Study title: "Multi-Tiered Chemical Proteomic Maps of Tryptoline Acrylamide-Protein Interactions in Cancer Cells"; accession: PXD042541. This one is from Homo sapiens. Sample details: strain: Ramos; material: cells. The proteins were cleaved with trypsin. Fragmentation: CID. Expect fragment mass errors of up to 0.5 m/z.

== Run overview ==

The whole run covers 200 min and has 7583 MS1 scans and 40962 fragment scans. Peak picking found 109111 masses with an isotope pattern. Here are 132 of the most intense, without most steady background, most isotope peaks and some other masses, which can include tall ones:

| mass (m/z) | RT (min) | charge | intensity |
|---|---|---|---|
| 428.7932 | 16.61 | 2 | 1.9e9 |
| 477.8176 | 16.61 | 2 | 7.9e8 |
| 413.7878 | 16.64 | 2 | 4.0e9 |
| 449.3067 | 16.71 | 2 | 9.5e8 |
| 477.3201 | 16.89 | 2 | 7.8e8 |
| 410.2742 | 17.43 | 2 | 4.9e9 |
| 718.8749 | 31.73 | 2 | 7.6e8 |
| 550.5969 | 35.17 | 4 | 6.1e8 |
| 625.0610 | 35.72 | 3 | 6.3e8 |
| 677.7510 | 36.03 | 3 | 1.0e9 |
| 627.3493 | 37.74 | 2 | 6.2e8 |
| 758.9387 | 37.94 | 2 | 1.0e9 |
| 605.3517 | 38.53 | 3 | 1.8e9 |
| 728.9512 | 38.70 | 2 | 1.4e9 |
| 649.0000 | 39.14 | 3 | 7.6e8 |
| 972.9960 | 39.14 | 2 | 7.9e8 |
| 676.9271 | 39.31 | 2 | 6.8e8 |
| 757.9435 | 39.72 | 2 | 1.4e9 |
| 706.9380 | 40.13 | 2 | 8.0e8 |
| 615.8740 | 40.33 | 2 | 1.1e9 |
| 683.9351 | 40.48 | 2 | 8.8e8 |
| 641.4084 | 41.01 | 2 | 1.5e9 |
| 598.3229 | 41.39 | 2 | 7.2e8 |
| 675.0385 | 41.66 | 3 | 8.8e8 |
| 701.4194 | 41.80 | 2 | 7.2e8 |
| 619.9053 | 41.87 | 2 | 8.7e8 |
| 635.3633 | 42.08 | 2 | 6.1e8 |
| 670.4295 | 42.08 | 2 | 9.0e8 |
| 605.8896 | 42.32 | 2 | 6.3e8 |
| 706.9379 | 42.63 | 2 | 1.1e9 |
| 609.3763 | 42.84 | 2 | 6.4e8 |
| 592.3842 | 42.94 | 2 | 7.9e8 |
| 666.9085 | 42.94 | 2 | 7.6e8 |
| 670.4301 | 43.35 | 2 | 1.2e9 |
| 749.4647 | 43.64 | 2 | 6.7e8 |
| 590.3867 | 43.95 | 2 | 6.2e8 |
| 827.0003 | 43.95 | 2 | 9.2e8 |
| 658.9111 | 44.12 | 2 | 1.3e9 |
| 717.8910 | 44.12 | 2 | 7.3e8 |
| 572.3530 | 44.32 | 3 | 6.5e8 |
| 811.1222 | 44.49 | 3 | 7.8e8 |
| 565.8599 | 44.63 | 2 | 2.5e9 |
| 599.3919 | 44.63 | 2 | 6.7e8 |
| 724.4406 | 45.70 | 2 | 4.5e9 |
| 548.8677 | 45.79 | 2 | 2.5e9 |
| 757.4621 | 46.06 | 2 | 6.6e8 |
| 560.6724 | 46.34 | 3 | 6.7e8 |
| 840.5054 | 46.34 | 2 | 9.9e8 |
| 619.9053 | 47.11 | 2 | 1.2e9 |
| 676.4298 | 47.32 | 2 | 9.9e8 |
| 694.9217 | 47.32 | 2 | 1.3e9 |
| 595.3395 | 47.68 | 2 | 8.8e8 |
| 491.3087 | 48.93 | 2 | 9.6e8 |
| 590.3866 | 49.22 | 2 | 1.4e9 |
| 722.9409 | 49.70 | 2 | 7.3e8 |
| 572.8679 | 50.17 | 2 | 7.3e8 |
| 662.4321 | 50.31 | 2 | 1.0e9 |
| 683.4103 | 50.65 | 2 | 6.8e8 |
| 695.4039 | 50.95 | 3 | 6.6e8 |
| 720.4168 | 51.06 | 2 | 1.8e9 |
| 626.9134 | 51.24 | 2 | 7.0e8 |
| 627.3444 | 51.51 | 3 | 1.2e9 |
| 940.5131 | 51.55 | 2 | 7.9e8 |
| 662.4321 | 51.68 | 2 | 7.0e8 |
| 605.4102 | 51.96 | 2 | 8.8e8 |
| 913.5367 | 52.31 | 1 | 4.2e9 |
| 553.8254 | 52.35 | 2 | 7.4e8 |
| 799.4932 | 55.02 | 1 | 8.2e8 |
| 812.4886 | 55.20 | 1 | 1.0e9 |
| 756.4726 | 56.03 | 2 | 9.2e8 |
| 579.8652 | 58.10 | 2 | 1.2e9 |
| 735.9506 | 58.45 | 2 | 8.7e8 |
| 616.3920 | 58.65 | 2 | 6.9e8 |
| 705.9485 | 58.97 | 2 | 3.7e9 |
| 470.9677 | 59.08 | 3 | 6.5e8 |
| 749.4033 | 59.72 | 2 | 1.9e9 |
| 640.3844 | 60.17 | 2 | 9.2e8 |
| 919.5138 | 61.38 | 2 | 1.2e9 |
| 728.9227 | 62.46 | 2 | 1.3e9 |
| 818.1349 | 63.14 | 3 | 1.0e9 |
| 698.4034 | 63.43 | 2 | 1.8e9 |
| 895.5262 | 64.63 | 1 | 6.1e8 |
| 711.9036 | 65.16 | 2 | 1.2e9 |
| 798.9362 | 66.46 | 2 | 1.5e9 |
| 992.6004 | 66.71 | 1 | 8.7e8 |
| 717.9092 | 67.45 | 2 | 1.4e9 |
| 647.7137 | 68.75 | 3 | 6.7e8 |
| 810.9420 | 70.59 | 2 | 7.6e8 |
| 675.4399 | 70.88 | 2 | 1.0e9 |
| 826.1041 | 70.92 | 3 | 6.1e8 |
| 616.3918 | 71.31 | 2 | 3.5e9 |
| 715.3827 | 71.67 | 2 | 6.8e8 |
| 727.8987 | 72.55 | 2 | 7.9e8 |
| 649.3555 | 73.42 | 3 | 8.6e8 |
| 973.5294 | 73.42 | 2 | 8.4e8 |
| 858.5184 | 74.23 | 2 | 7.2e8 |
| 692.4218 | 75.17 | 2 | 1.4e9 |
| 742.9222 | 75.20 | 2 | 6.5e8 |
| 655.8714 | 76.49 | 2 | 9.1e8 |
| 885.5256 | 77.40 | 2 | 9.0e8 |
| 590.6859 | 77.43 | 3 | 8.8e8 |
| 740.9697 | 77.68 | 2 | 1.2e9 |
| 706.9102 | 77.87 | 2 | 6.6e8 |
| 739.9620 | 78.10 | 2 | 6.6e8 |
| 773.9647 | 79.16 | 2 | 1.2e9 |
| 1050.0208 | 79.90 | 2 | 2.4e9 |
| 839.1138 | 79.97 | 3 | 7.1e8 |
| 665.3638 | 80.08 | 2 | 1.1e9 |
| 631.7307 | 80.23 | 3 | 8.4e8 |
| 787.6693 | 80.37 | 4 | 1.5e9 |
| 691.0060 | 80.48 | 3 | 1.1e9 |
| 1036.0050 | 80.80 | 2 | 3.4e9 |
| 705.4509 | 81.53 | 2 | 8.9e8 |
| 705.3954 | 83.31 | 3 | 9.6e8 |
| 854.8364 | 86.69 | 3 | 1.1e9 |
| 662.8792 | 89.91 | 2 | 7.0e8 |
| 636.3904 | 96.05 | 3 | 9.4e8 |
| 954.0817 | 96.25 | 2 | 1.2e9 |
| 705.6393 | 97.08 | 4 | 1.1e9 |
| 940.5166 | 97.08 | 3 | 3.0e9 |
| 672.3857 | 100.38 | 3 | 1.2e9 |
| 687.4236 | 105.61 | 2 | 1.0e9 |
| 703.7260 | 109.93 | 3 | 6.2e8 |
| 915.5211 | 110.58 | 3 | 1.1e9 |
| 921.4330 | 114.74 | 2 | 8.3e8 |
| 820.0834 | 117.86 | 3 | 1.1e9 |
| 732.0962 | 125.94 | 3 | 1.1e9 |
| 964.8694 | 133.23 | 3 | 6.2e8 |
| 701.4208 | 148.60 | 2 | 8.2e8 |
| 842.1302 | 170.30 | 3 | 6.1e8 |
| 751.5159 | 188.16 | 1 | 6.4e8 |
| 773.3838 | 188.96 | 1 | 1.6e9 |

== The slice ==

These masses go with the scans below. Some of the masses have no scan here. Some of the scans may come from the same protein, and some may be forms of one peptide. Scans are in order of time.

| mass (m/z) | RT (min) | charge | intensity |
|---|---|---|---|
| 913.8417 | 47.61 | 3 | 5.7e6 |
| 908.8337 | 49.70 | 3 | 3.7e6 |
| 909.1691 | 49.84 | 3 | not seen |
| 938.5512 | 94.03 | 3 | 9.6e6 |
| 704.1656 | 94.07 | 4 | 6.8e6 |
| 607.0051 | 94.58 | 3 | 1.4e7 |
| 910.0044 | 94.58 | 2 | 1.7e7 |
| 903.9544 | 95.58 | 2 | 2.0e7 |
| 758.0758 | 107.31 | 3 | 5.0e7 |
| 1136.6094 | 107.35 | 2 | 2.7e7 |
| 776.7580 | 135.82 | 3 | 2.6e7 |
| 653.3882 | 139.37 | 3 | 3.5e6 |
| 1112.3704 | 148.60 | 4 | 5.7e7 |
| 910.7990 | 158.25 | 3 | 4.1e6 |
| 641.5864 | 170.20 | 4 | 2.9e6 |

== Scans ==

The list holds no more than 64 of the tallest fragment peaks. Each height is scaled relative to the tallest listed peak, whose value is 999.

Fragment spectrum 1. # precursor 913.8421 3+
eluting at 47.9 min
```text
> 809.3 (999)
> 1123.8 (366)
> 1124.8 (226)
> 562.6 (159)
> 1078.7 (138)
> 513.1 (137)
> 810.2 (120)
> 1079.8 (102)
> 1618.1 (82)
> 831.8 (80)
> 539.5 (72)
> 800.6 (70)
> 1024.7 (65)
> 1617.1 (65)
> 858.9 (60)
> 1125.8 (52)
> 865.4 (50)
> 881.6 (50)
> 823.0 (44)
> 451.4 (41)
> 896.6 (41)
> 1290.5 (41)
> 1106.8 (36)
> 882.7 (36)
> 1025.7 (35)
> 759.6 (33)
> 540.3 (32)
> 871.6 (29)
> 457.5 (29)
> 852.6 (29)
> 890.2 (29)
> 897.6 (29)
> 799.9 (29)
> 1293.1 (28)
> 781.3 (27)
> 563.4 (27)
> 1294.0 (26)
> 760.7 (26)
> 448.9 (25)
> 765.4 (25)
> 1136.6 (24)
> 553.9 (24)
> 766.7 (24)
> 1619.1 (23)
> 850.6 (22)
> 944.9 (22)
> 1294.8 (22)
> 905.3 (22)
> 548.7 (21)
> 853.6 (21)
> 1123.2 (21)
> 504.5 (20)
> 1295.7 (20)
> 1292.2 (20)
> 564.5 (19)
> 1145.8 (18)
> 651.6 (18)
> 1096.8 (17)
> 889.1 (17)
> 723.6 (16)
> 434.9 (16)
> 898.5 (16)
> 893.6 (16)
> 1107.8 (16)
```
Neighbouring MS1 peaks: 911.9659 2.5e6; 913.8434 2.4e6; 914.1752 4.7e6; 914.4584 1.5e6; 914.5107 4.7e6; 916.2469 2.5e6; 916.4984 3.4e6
Annotated peaks: 448.9 b5^2+ | 451.4 y1 | 513.1 b6^2+ | 562.6 b7^2+ | 651.6 y3 | 759.6 b4 | 809.3 y12^2+ | 831.8 b12^2+ | 852.6 y5 | 896.6 b5 | 897.6 b5 13C | 1024.7 b6 | 1025.7 b6 13C | 1078.7 y7 | 1079.8 y7 13C | 1106.8 b7-17 | 1107.8 b7-17 13C | 1123.8 b7 | 1124.8 b7 13C | 1617.1 y12
Proposed sequence: [TMTpro]-LLNNHQVPPQSEPESNSLK[TMTpro]
Conf.: very strong, 99%
Other contenders: nothing close
Source protein: MORC family CW-type zinc finger protein 3 (MORC3, Q14149)

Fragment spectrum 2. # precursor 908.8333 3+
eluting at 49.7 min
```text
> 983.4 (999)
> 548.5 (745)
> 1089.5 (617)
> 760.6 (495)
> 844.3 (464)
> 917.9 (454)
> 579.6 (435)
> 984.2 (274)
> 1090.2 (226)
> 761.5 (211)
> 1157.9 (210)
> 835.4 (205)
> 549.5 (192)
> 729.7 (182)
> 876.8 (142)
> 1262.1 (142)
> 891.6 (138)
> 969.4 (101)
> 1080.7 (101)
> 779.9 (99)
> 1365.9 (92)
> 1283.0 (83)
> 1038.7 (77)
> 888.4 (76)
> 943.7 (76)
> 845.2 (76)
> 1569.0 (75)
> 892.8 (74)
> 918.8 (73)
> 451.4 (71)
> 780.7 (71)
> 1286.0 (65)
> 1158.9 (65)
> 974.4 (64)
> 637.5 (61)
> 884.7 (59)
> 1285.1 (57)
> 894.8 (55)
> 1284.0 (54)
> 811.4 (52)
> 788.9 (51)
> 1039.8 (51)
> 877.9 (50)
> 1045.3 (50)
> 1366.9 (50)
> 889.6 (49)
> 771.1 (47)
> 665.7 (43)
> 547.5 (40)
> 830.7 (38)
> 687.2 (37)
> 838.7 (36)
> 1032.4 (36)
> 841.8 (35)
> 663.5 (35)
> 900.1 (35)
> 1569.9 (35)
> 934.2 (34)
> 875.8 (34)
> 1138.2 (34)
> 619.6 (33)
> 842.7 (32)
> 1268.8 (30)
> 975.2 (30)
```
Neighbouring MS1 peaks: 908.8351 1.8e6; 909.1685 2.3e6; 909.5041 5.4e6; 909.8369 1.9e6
Annotated peaks: 451.4 y1 | 548.5 y2 | 549.5 y2 13C | 663.5 y3 | 665.7 b7^2+ | 729.7 b9^2+ | 760.6 y4 | 761.5 y4 13C | 779.9 b10^2+ | 838.7 b2 | 844.3 b11^2+ | 891.6 y5 | 892.8 y5 13C | 917.9 b12^2+ | 983.4 b13^2+ | 1038.7 y6 | 1039.8 y6 13C | 1089.5 b15^2+
Proposed sequence: [TMTpro]-TK[TMTpro]SESTSGATQFMPDPK[TMTpro]
Conf.: very strong, 99%
Other contenders: nothing close
Source protein: MICOS complex subunit MIC27 (APOOL, Q6UXV4)

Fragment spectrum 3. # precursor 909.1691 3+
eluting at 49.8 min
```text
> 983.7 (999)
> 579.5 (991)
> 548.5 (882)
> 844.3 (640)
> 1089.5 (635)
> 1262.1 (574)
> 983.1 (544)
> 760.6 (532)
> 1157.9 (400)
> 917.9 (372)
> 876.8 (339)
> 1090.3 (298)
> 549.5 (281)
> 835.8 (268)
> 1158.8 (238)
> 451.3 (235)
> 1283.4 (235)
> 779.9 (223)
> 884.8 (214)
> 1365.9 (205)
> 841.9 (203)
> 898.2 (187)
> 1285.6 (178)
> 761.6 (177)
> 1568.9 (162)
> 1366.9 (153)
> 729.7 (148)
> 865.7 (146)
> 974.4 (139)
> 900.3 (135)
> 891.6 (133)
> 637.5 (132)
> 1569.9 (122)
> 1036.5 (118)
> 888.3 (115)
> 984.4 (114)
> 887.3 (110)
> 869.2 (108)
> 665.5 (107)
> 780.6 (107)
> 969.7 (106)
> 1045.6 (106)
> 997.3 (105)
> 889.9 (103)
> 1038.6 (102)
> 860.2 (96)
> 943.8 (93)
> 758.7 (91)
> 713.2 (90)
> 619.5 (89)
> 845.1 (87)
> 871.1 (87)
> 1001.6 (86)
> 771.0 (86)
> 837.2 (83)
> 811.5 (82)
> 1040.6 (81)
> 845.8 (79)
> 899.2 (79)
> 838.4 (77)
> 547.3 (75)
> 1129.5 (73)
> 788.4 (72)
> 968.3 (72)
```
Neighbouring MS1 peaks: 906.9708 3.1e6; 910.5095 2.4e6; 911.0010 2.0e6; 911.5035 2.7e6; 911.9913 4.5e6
Annotated peaks: 451.3 y1 | 548.5 y2 | 549.5 y2 13C | 665.5 b7^2+ | 729.7 b9^2+ | 760.6 y4 | 761.6 y4 13C | 771.0 b10-18^2+ | 779.9 b10^2+ | 844.3 b11^2+ | 891.6 y5 | 917.9 b12^2+ | 983.1 b13^2+ | 1038.6 y6 | 1089.5 b15^2+ | 1129.5 b16-17^2+
Proposed sequence: [TMTpro]-TK[TMTpro]SESTSGATQFMPDPK[TMTpro] isolated at M+1
Conf.: very strong, 99%
Other contenders: nothing close
Source protein: MICOS complex subunit MIC27 (APOOL, Q6UXV4)

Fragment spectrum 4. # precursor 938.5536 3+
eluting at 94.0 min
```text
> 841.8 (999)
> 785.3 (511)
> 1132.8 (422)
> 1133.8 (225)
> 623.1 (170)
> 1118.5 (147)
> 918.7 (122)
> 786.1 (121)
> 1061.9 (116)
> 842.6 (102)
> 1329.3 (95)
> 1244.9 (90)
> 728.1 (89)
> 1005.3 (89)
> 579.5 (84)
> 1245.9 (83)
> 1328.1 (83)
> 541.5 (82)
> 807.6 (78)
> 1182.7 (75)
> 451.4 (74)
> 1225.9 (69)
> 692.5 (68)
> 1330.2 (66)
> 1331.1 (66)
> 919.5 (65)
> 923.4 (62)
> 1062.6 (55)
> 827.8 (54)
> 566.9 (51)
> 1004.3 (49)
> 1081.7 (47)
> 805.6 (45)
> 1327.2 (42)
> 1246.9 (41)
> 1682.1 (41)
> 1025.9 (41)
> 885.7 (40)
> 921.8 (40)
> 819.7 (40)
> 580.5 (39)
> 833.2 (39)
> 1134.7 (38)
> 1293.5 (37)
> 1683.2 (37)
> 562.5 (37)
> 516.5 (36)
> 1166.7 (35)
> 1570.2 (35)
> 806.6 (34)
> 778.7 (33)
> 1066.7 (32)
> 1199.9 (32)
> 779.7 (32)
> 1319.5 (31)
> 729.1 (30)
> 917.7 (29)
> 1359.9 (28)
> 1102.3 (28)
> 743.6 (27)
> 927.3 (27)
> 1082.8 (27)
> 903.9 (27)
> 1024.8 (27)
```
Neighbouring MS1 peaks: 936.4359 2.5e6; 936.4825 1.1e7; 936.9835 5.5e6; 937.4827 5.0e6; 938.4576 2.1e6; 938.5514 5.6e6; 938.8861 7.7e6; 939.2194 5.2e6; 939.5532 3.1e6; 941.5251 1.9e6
Annotated peaks: 451.4 y1 | 541.5 b4^2+ | 562.5 y2-17 | 579.5 y2 | 580.5 y2 13C | 623.1 b5^2+ | 692.5 y3 | 728.1 b7^2+ or y10-18^2+ | 785.3 b8^2+ | 807.6 y4 | 841.8 b9^2+ | 918.7 y5-18 | 1004.3 b12^2+ | 1061.9 b13^2+ | 1081.7 b4 | 1082.8 b4 13C | 1118.5 b14^2+ | 1132.8 y7 | 1133.8 y7 13C | 1244.9 b5 | 1359.9 y9 | 1570.2 y11 | 1682.1 b9 | 1683.2 b9 13C
Proposed sequence: [TMTpro]-K[TMTpro]NTEYPLNLPVEDIQK[TMTpro]
Conf.: very strong, 99%
Other contenders: nothing close
Source protein: MORC family CW-type zinc finger protein 3 (MORC3, Q14149)

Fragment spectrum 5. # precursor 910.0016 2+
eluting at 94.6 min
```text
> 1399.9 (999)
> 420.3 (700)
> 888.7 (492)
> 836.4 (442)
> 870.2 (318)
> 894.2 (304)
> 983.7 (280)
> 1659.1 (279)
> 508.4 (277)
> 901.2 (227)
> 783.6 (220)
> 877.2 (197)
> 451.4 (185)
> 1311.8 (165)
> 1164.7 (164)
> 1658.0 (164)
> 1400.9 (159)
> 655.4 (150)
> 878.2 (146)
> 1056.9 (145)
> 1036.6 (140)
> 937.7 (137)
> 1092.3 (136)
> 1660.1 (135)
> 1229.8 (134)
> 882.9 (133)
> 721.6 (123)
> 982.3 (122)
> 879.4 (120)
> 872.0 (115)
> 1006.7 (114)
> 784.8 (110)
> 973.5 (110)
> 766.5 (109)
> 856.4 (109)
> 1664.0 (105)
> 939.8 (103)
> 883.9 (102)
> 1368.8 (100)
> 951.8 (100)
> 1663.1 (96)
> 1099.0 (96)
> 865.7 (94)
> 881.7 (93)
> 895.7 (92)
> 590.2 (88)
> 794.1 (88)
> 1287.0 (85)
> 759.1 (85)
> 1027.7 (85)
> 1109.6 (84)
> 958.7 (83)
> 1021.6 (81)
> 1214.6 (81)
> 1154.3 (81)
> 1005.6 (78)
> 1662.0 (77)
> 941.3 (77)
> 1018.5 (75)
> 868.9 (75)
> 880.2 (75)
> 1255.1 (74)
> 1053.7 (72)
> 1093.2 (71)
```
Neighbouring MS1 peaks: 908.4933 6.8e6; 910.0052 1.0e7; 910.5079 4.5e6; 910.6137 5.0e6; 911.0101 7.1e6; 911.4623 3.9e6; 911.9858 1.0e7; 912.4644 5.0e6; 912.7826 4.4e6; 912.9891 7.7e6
Annotated peaks: 420.3 b1 | 451.4 y1 | 508.4 y2 | 590.2 b3 | 655.4 y3 | 721.6 b4 | 766.5 y4-17 | 783.6 y4 | 784.8 y4 13C | 836.4 b5 | 901.2 precursor-18^2+ | 937.7 b6 | 983.7 y6 | 1018.5 b7-18 | 1036.6 b7 | 1164.7 b8 | 1229.8 y8 | 1311.8 b9 | 1368.8 b10 | 1399.9 y10 | 1400.9 y10 13C
Proposed sequence: [TMTpro]-N[Deamidated]GIMDTVQFGK[TMTpro]
Conf.: very strong, 99%
Other contenders: nothing close
Source protein: MICOS complex subunit MIC27 (APOOL, Q6UXV4)

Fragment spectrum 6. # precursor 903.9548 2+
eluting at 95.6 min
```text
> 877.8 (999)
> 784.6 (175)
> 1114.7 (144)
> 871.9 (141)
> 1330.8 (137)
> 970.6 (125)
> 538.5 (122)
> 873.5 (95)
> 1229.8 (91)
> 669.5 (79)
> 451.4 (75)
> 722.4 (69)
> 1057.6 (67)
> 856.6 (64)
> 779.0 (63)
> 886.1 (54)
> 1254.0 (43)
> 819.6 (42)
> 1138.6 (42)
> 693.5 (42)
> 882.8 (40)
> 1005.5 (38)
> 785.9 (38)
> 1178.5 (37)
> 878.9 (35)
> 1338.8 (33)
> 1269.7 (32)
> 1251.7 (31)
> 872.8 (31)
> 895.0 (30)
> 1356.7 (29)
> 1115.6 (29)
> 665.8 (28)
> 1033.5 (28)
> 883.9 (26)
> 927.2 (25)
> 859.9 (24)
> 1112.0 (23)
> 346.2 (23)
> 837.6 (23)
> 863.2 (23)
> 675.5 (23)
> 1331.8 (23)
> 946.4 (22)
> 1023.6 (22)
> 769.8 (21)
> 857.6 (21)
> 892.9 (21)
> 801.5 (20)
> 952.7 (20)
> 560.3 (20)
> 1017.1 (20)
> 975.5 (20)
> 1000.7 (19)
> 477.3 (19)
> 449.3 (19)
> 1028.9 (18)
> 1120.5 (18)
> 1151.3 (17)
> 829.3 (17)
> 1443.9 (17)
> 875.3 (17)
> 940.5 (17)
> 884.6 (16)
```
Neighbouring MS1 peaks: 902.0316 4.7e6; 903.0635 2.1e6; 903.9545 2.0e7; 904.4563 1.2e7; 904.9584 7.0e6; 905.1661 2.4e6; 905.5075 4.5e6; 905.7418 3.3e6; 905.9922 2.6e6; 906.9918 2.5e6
Annotated peaks: 346.2 b3-18 | 451.4 y1 | 477.3 b4 | 538.5 y2 | 560.3 b5-18 | 669.5 y3 | 675.5 b6-18 | 693.5 b6 | 779.0 y11^2+ | 784.6 y4 | 819.6 b8-18 | 837.6 b8 | 895.0 precursor-18^2+ | 970.6 y5 | 1005.5 b9-18 | 1023.6 b9 | 1057.6 y6 | 1114.7 y7 | 1115.6 y7 13C | 1138.6 b10 | 1229.8 y8 | 1251.7 b11-18 | 1269.7 b11 | 1330.8 y9 | 1331.8 y9 13C | 1338.8 b12-18 | 1356.7 b12
Proposed sequence: YSLLTDGSWDMSK[TMTpro]
Conf.: very strong, 99%
Other contenders: nothing close
Source protein: 3'-5' exoribonuclease 1 (ERI1, Q8IV48)

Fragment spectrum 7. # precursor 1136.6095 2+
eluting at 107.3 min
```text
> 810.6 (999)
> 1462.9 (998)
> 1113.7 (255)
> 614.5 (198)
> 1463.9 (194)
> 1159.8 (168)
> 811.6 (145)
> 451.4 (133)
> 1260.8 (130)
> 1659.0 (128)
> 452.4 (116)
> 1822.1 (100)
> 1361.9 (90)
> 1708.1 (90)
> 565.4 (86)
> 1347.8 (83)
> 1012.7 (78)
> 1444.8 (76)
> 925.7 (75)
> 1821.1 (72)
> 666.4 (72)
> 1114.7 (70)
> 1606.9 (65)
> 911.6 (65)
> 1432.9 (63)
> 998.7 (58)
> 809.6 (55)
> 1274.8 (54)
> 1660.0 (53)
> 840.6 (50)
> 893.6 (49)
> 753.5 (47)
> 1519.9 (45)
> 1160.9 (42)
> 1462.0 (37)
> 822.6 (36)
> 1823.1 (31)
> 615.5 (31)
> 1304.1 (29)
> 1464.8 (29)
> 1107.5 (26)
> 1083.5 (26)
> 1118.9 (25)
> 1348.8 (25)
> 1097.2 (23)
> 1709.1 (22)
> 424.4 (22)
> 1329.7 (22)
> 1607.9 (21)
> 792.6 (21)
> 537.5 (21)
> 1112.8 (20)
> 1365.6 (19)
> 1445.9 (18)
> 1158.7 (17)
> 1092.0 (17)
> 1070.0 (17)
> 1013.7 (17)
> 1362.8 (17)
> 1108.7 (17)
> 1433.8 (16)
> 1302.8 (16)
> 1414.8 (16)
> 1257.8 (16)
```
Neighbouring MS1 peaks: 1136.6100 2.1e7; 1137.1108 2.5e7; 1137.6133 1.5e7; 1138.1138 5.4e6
Annotated peaks: 424.4 a1 | 451.4 y1 | 452.4 b1 | 537.5 a2 | 565.4 b2 | 614.5 y2 | 615.5 y2 13C | 666.4 b3 | 753.5 b4 | 792.6 y4-18 | 810.6 y4 | 811.6 y4 13C | 822.6 b5-18 | 840.6 b5 | 893.6 b6-18 | 911.6 b6 | 925.7 y5 | 998.7 b7 | 1012.7 y6 | 1013.7 y6 13C | 1113.7 b8 | 1114.7 b8 13C | 1159.8 y7 | 1160.9 y7 13C | 1257.8 y8-17 | 1260.8 b9 | 1274.8 y8 | 1329.7 b10-18 | 1347.8 b10 | 1348.8 b10 13C | 1361.9 y9 | 1362.8 y9 13C | 1432.9 y10 | 1433.8 y10 13C | 1444.8 b11-18 | 1445.9 b11-18 13C | 1462.9 b11 | 1463.9 b11 13C | 1519.9 y11 | 1606.9 y12 | 1607.9 y12 13C | 1659.0 b13 | 1660.0 b13 13C | 1708.1 y13 | 1709.1 y13 13C | 1821.1 y14 | 1822.1 b14 | 1823.1 b14 13C
Proposed sequence: [TMTpro]-FITSSASDFSDPVYK[TMTpro]
Conf.: very strong, 99%
Other contenders: nothing close
Source protein: 3'-5' exoribonuclease 1 (ERI1, Q8IV48)

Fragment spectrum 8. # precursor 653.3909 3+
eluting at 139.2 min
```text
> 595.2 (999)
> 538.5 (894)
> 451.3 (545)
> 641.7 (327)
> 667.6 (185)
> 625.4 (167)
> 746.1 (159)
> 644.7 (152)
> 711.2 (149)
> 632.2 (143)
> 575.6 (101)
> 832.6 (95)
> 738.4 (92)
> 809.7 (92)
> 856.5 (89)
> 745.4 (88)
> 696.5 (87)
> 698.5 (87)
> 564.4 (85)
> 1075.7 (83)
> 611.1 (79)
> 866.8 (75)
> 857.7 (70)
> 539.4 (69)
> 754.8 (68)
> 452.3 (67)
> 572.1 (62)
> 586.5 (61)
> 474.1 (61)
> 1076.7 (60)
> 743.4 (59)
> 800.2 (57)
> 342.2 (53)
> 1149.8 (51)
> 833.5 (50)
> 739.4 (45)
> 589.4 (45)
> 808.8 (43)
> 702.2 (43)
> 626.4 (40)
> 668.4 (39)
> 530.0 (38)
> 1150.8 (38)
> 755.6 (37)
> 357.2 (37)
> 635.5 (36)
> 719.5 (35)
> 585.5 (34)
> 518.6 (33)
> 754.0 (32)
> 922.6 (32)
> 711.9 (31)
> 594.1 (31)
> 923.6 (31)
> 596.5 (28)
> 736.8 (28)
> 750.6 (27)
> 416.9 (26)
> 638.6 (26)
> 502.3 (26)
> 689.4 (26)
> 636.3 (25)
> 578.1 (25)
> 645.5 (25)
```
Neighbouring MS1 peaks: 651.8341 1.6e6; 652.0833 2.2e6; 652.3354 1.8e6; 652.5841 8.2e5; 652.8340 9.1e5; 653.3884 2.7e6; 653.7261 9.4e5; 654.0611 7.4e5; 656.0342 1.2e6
Annotated peaks: 342.2 b3 | 451.3 y1 | 452.3 y1 13C | 538.5 y2 | 539.4 y2 13C | 575.6 y9^2+ or b12^2+ | 611.1 y10^2+ | 625.4 y3 or b6 | 632.2 b13^2+ | 667.6 y11^2+ or b14^2+ | 696.5 y4 | 711.2 b15^2+ | 738.4 b7 | 739.4 b7 13C | 745.4 b16-18^2+ | 809.7 y5 | 866.8 y15^2+ | 922.6 b9
Proposed sequence: ILDPEGLALGAVIASSK[TMTpro]
Conf.: very strong, 99%
Other contenders: nothing close
Source protein: pre-rRNA 2'-O-ribose RNA methyltransferase FTSJ3 (FTSJ3, Q8IY81)

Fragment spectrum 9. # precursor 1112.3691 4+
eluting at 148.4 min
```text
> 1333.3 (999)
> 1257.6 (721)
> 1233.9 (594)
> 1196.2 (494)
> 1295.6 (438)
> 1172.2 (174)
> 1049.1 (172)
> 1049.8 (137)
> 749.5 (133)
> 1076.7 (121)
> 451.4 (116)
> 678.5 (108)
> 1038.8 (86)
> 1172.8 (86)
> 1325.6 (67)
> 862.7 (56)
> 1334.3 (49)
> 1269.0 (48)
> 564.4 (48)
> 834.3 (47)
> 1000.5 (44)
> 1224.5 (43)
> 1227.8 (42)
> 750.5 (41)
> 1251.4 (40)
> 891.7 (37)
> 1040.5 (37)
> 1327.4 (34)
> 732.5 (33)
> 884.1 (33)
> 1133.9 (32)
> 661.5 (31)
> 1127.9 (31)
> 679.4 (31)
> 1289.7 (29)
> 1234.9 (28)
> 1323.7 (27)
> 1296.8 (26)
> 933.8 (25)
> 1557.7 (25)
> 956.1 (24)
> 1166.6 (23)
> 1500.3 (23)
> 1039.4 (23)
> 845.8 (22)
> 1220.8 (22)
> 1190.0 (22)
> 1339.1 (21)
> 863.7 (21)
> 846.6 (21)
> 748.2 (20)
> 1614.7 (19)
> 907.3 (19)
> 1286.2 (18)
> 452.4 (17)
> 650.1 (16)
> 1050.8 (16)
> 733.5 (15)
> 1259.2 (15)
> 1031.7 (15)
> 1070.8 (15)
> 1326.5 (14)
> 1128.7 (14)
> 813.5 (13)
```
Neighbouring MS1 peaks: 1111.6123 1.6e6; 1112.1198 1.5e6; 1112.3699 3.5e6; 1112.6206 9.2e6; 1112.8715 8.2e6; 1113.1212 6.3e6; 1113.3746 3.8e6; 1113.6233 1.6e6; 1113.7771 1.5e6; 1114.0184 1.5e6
Annotated peaks: 451.4 y1 | 452.4 y1 13C | 564.4 y2 | 661.5 y3-17 | 678.5 y3 | 679.4 y3 13C | 732.5 y4-17 | 733.5 y4-17 13C | 749.5 y4 | 750.5 y4 13C | 834.3 b7^2+ | 862.7 y5 | 863.7 y5 13C | 891.7 b8^2+ | 933.8 y6 | 1038.8 b20^3+ | 1049.1 b11^2+ | 1076.7 b21^3+ | 1172.2 b24^3+ | 1220.8 y9 | 1333.3 y22^2+
Proposed sequence: [TMTpro]-K[TMTpro]K[TMTpro]EPVGDDESVPENVLSFDDLTADALANLK[TMTpro]
Conf.: very strong, 99%
Other contenders: nothing close
Source protein: Serine--tRNA ligase, cytoplasmic (SARS1, P49591)

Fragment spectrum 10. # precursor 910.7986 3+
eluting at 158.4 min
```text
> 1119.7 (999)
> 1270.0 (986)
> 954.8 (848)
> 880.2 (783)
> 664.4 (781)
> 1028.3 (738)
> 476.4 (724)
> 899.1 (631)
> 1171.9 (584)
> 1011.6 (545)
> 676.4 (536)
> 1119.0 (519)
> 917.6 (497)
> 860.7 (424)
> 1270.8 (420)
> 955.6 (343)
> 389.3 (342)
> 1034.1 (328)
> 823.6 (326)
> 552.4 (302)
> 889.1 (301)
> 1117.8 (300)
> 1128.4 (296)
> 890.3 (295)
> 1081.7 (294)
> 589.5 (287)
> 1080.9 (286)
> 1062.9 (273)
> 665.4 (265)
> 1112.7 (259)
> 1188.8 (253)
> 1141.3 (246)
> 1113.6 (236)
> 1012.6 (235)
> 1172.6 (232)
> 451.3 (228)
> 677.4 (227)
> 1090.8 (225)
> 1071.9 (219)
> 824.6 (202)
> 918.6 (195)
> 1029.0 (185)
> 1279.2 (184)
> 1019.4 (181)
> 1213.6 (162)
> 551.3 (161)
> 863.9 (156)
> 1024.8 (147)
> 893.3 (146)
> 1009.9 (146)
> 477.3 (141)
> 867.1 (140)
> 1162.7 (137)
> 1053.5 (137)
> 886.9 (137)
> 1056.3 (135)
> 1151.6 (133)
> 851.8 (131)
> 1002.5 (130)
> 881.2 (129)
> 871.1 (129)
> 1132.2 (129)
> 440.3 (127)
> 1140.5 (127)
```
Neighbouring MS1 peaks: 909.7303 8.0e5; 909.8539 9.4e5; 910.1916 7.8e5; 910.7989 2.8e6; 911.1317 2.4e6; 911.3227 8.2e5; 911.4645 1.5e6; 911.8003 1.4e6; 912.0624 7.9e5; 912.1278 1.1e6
Annotated peaks: 389.3 y3 | 476.4 y4 | 477.3 y4 13C | 551.3 b2 | 589.5 y5 | 664.4 b3 | 665.4 b3 13C | 676.4 y6 | 677.4 y6 13C | 823.6 y7 | 824.6 y7 13C | 860.7 b14^2+ | 863.9 y16^2+ | 880.2 b15-18^2+ | 889.1 b15^2+ | 917.6 b6 | 918.6 b6 13C | 954.8 b16^2+ | 1011.6 y9 | 1012.6 y9 13C | 1028.3 b17^2+ | 1034.1 y20^2+ | 1071.9 b18^2+ | 1081.7 y21-18^2+ | 1090.8 y21^2+ | 1112.7 y10 | 1117.8 b8 | 1128.4 b19^2+ | 1162.7 b20-18^2+ | 1171.9 b20^2+ | 1188.8 b9
Proposed sequence: [TMTpro]-MDLPGVSIADEGETGMFSLSTIR
Conf.: very strong, 99%
Other contenders: nothing close
Source protein: pre-rRNA 2'-O-ribose RNA methyltransferase FTSJ3 (FTSJ3, Q8IY81)

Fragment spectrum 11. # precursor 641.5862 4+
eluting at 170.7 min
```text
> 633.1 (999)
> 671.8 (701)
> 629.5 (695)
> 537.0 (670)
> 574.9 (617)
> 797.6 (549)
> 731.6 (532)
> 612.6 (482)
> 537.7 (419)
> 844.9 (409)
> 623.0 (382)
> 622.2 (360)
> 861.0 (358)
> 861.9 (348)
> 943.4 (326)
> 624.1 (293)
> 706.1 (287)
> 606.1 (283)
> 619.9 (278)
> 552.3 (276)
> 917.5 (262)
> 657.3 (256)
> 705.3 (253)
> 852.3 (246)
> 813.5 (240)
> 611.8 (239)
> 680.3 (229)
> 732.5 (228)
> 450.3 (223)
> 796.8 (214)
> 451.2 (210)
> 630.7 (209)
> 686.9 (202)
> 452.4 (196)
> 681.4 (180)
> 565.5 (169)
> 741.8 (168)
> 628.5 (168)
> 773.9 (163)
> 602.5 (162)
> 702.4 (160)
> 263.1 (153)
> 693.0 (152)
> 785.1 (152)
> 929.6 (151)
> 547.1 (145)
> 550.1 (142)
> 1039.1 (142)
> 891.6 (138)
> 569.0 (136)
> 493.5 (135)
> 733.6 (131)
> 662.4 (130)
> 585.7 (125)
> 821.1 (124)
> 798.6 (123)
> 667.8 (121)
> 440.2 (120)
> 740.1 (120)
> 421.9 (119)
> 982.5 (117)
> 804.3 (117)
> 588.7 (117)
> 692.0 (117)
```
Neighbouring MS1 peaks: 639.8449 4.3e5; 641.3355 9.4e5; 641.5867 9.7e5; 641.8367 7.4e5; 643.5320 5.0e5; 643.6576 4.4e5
Annotated peaks: none made
Proposed sequence: no peptide assigned

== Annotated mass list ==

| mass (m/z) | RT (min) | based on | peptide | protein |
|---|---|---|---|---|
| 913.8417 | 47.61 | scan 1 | [TMTpro]-LLNNHQVPPQSEPESNSLK[TMTpro] | MORC3 |
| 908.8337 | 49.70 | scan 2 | [TMTpro]-TK[TMTpro]SESTSGATQFMPDPK[TMTpro] | APOOL |
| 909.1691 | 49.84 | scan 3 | [TMTpro]-TK[TMTpro]SESTSGATQFMPDPK[TMTpro] isolated at M+1 | APOOL |
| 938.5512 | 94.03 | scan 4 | [TMTpro]-K[TMTpro]NTEYPLNLPVEDIQK[TMTpro] | MORC3 |
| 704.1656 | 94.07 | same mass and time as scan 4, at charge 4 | [TMTpro]-K[TMTpro]NTEYPLNLPVEDIQK[TMTpro] | MORC3 |
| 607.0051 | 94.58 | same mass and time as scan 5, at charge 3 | [TMTpro]-N[Deamidated]GIMDTVQFGK[TMTpro] | APOOL |
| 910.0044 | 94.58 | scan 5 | [TMTpro]-N[Deamidated]GIMDTVQFGK[TMTpro] | APOOL |
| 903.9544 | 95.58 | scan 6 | YSLLTDGSWDMSK[TMTpro] | ERI1 |
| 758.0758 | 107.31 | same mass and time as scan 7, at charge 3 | [TMTpro]-FITSSASDFSDPVYK[TMTpro] | ERI1 |
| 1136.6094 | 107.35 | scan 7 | [TMTpro]-FITSSASDFSDPVYK[TMTpro] | ERI1 |
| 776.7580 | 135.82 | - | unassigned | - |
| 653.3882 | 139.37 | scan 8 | ILDPEGLALGAVIASSK[TMTpro] | FTSJ3 |
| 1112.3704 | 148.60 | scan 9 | [TMTpro]-K[TMTpro]K[TMTpro]EPVGDDESVPENVLSFDDLTADALANLK[TMTpro] | SARS1 |
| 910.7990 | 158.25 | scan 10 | [TMTpro]-MDLPGVSIADEGETGMFSLSTIR | FTSJ3 |
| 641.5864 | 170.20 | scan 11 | unassigned | - |

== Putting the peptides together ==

- Scans 1 and 4: 2 peptides of MORC family CW-type zinc finger protein 3 (MORC3, Q14149). These scans cover residues 389-404 and 524-542 of its 939 residues.
- Scans 2, 3 and 5: 2 peptides of MICOS complex subunit MIC27 (APOOL, Q6UXV4). These scans cover residues 88-98 and 233-249 of its 268 residues.
- Scans 6 and 7: 2 peptides of 3'-5' exoribonuclease 1 (ERI1, Q8IV48). These scans cover residues 53-67 and 225-237 of its 349 residues.
- Scans 8 and 10: 2 peptides of pre-rRNA 2'-O-ribose RNA methyltransferase FTSJ3 (FTSJ3, Q8IY81). These scans cover residues 405-427 and 662-678 of its 847 residues.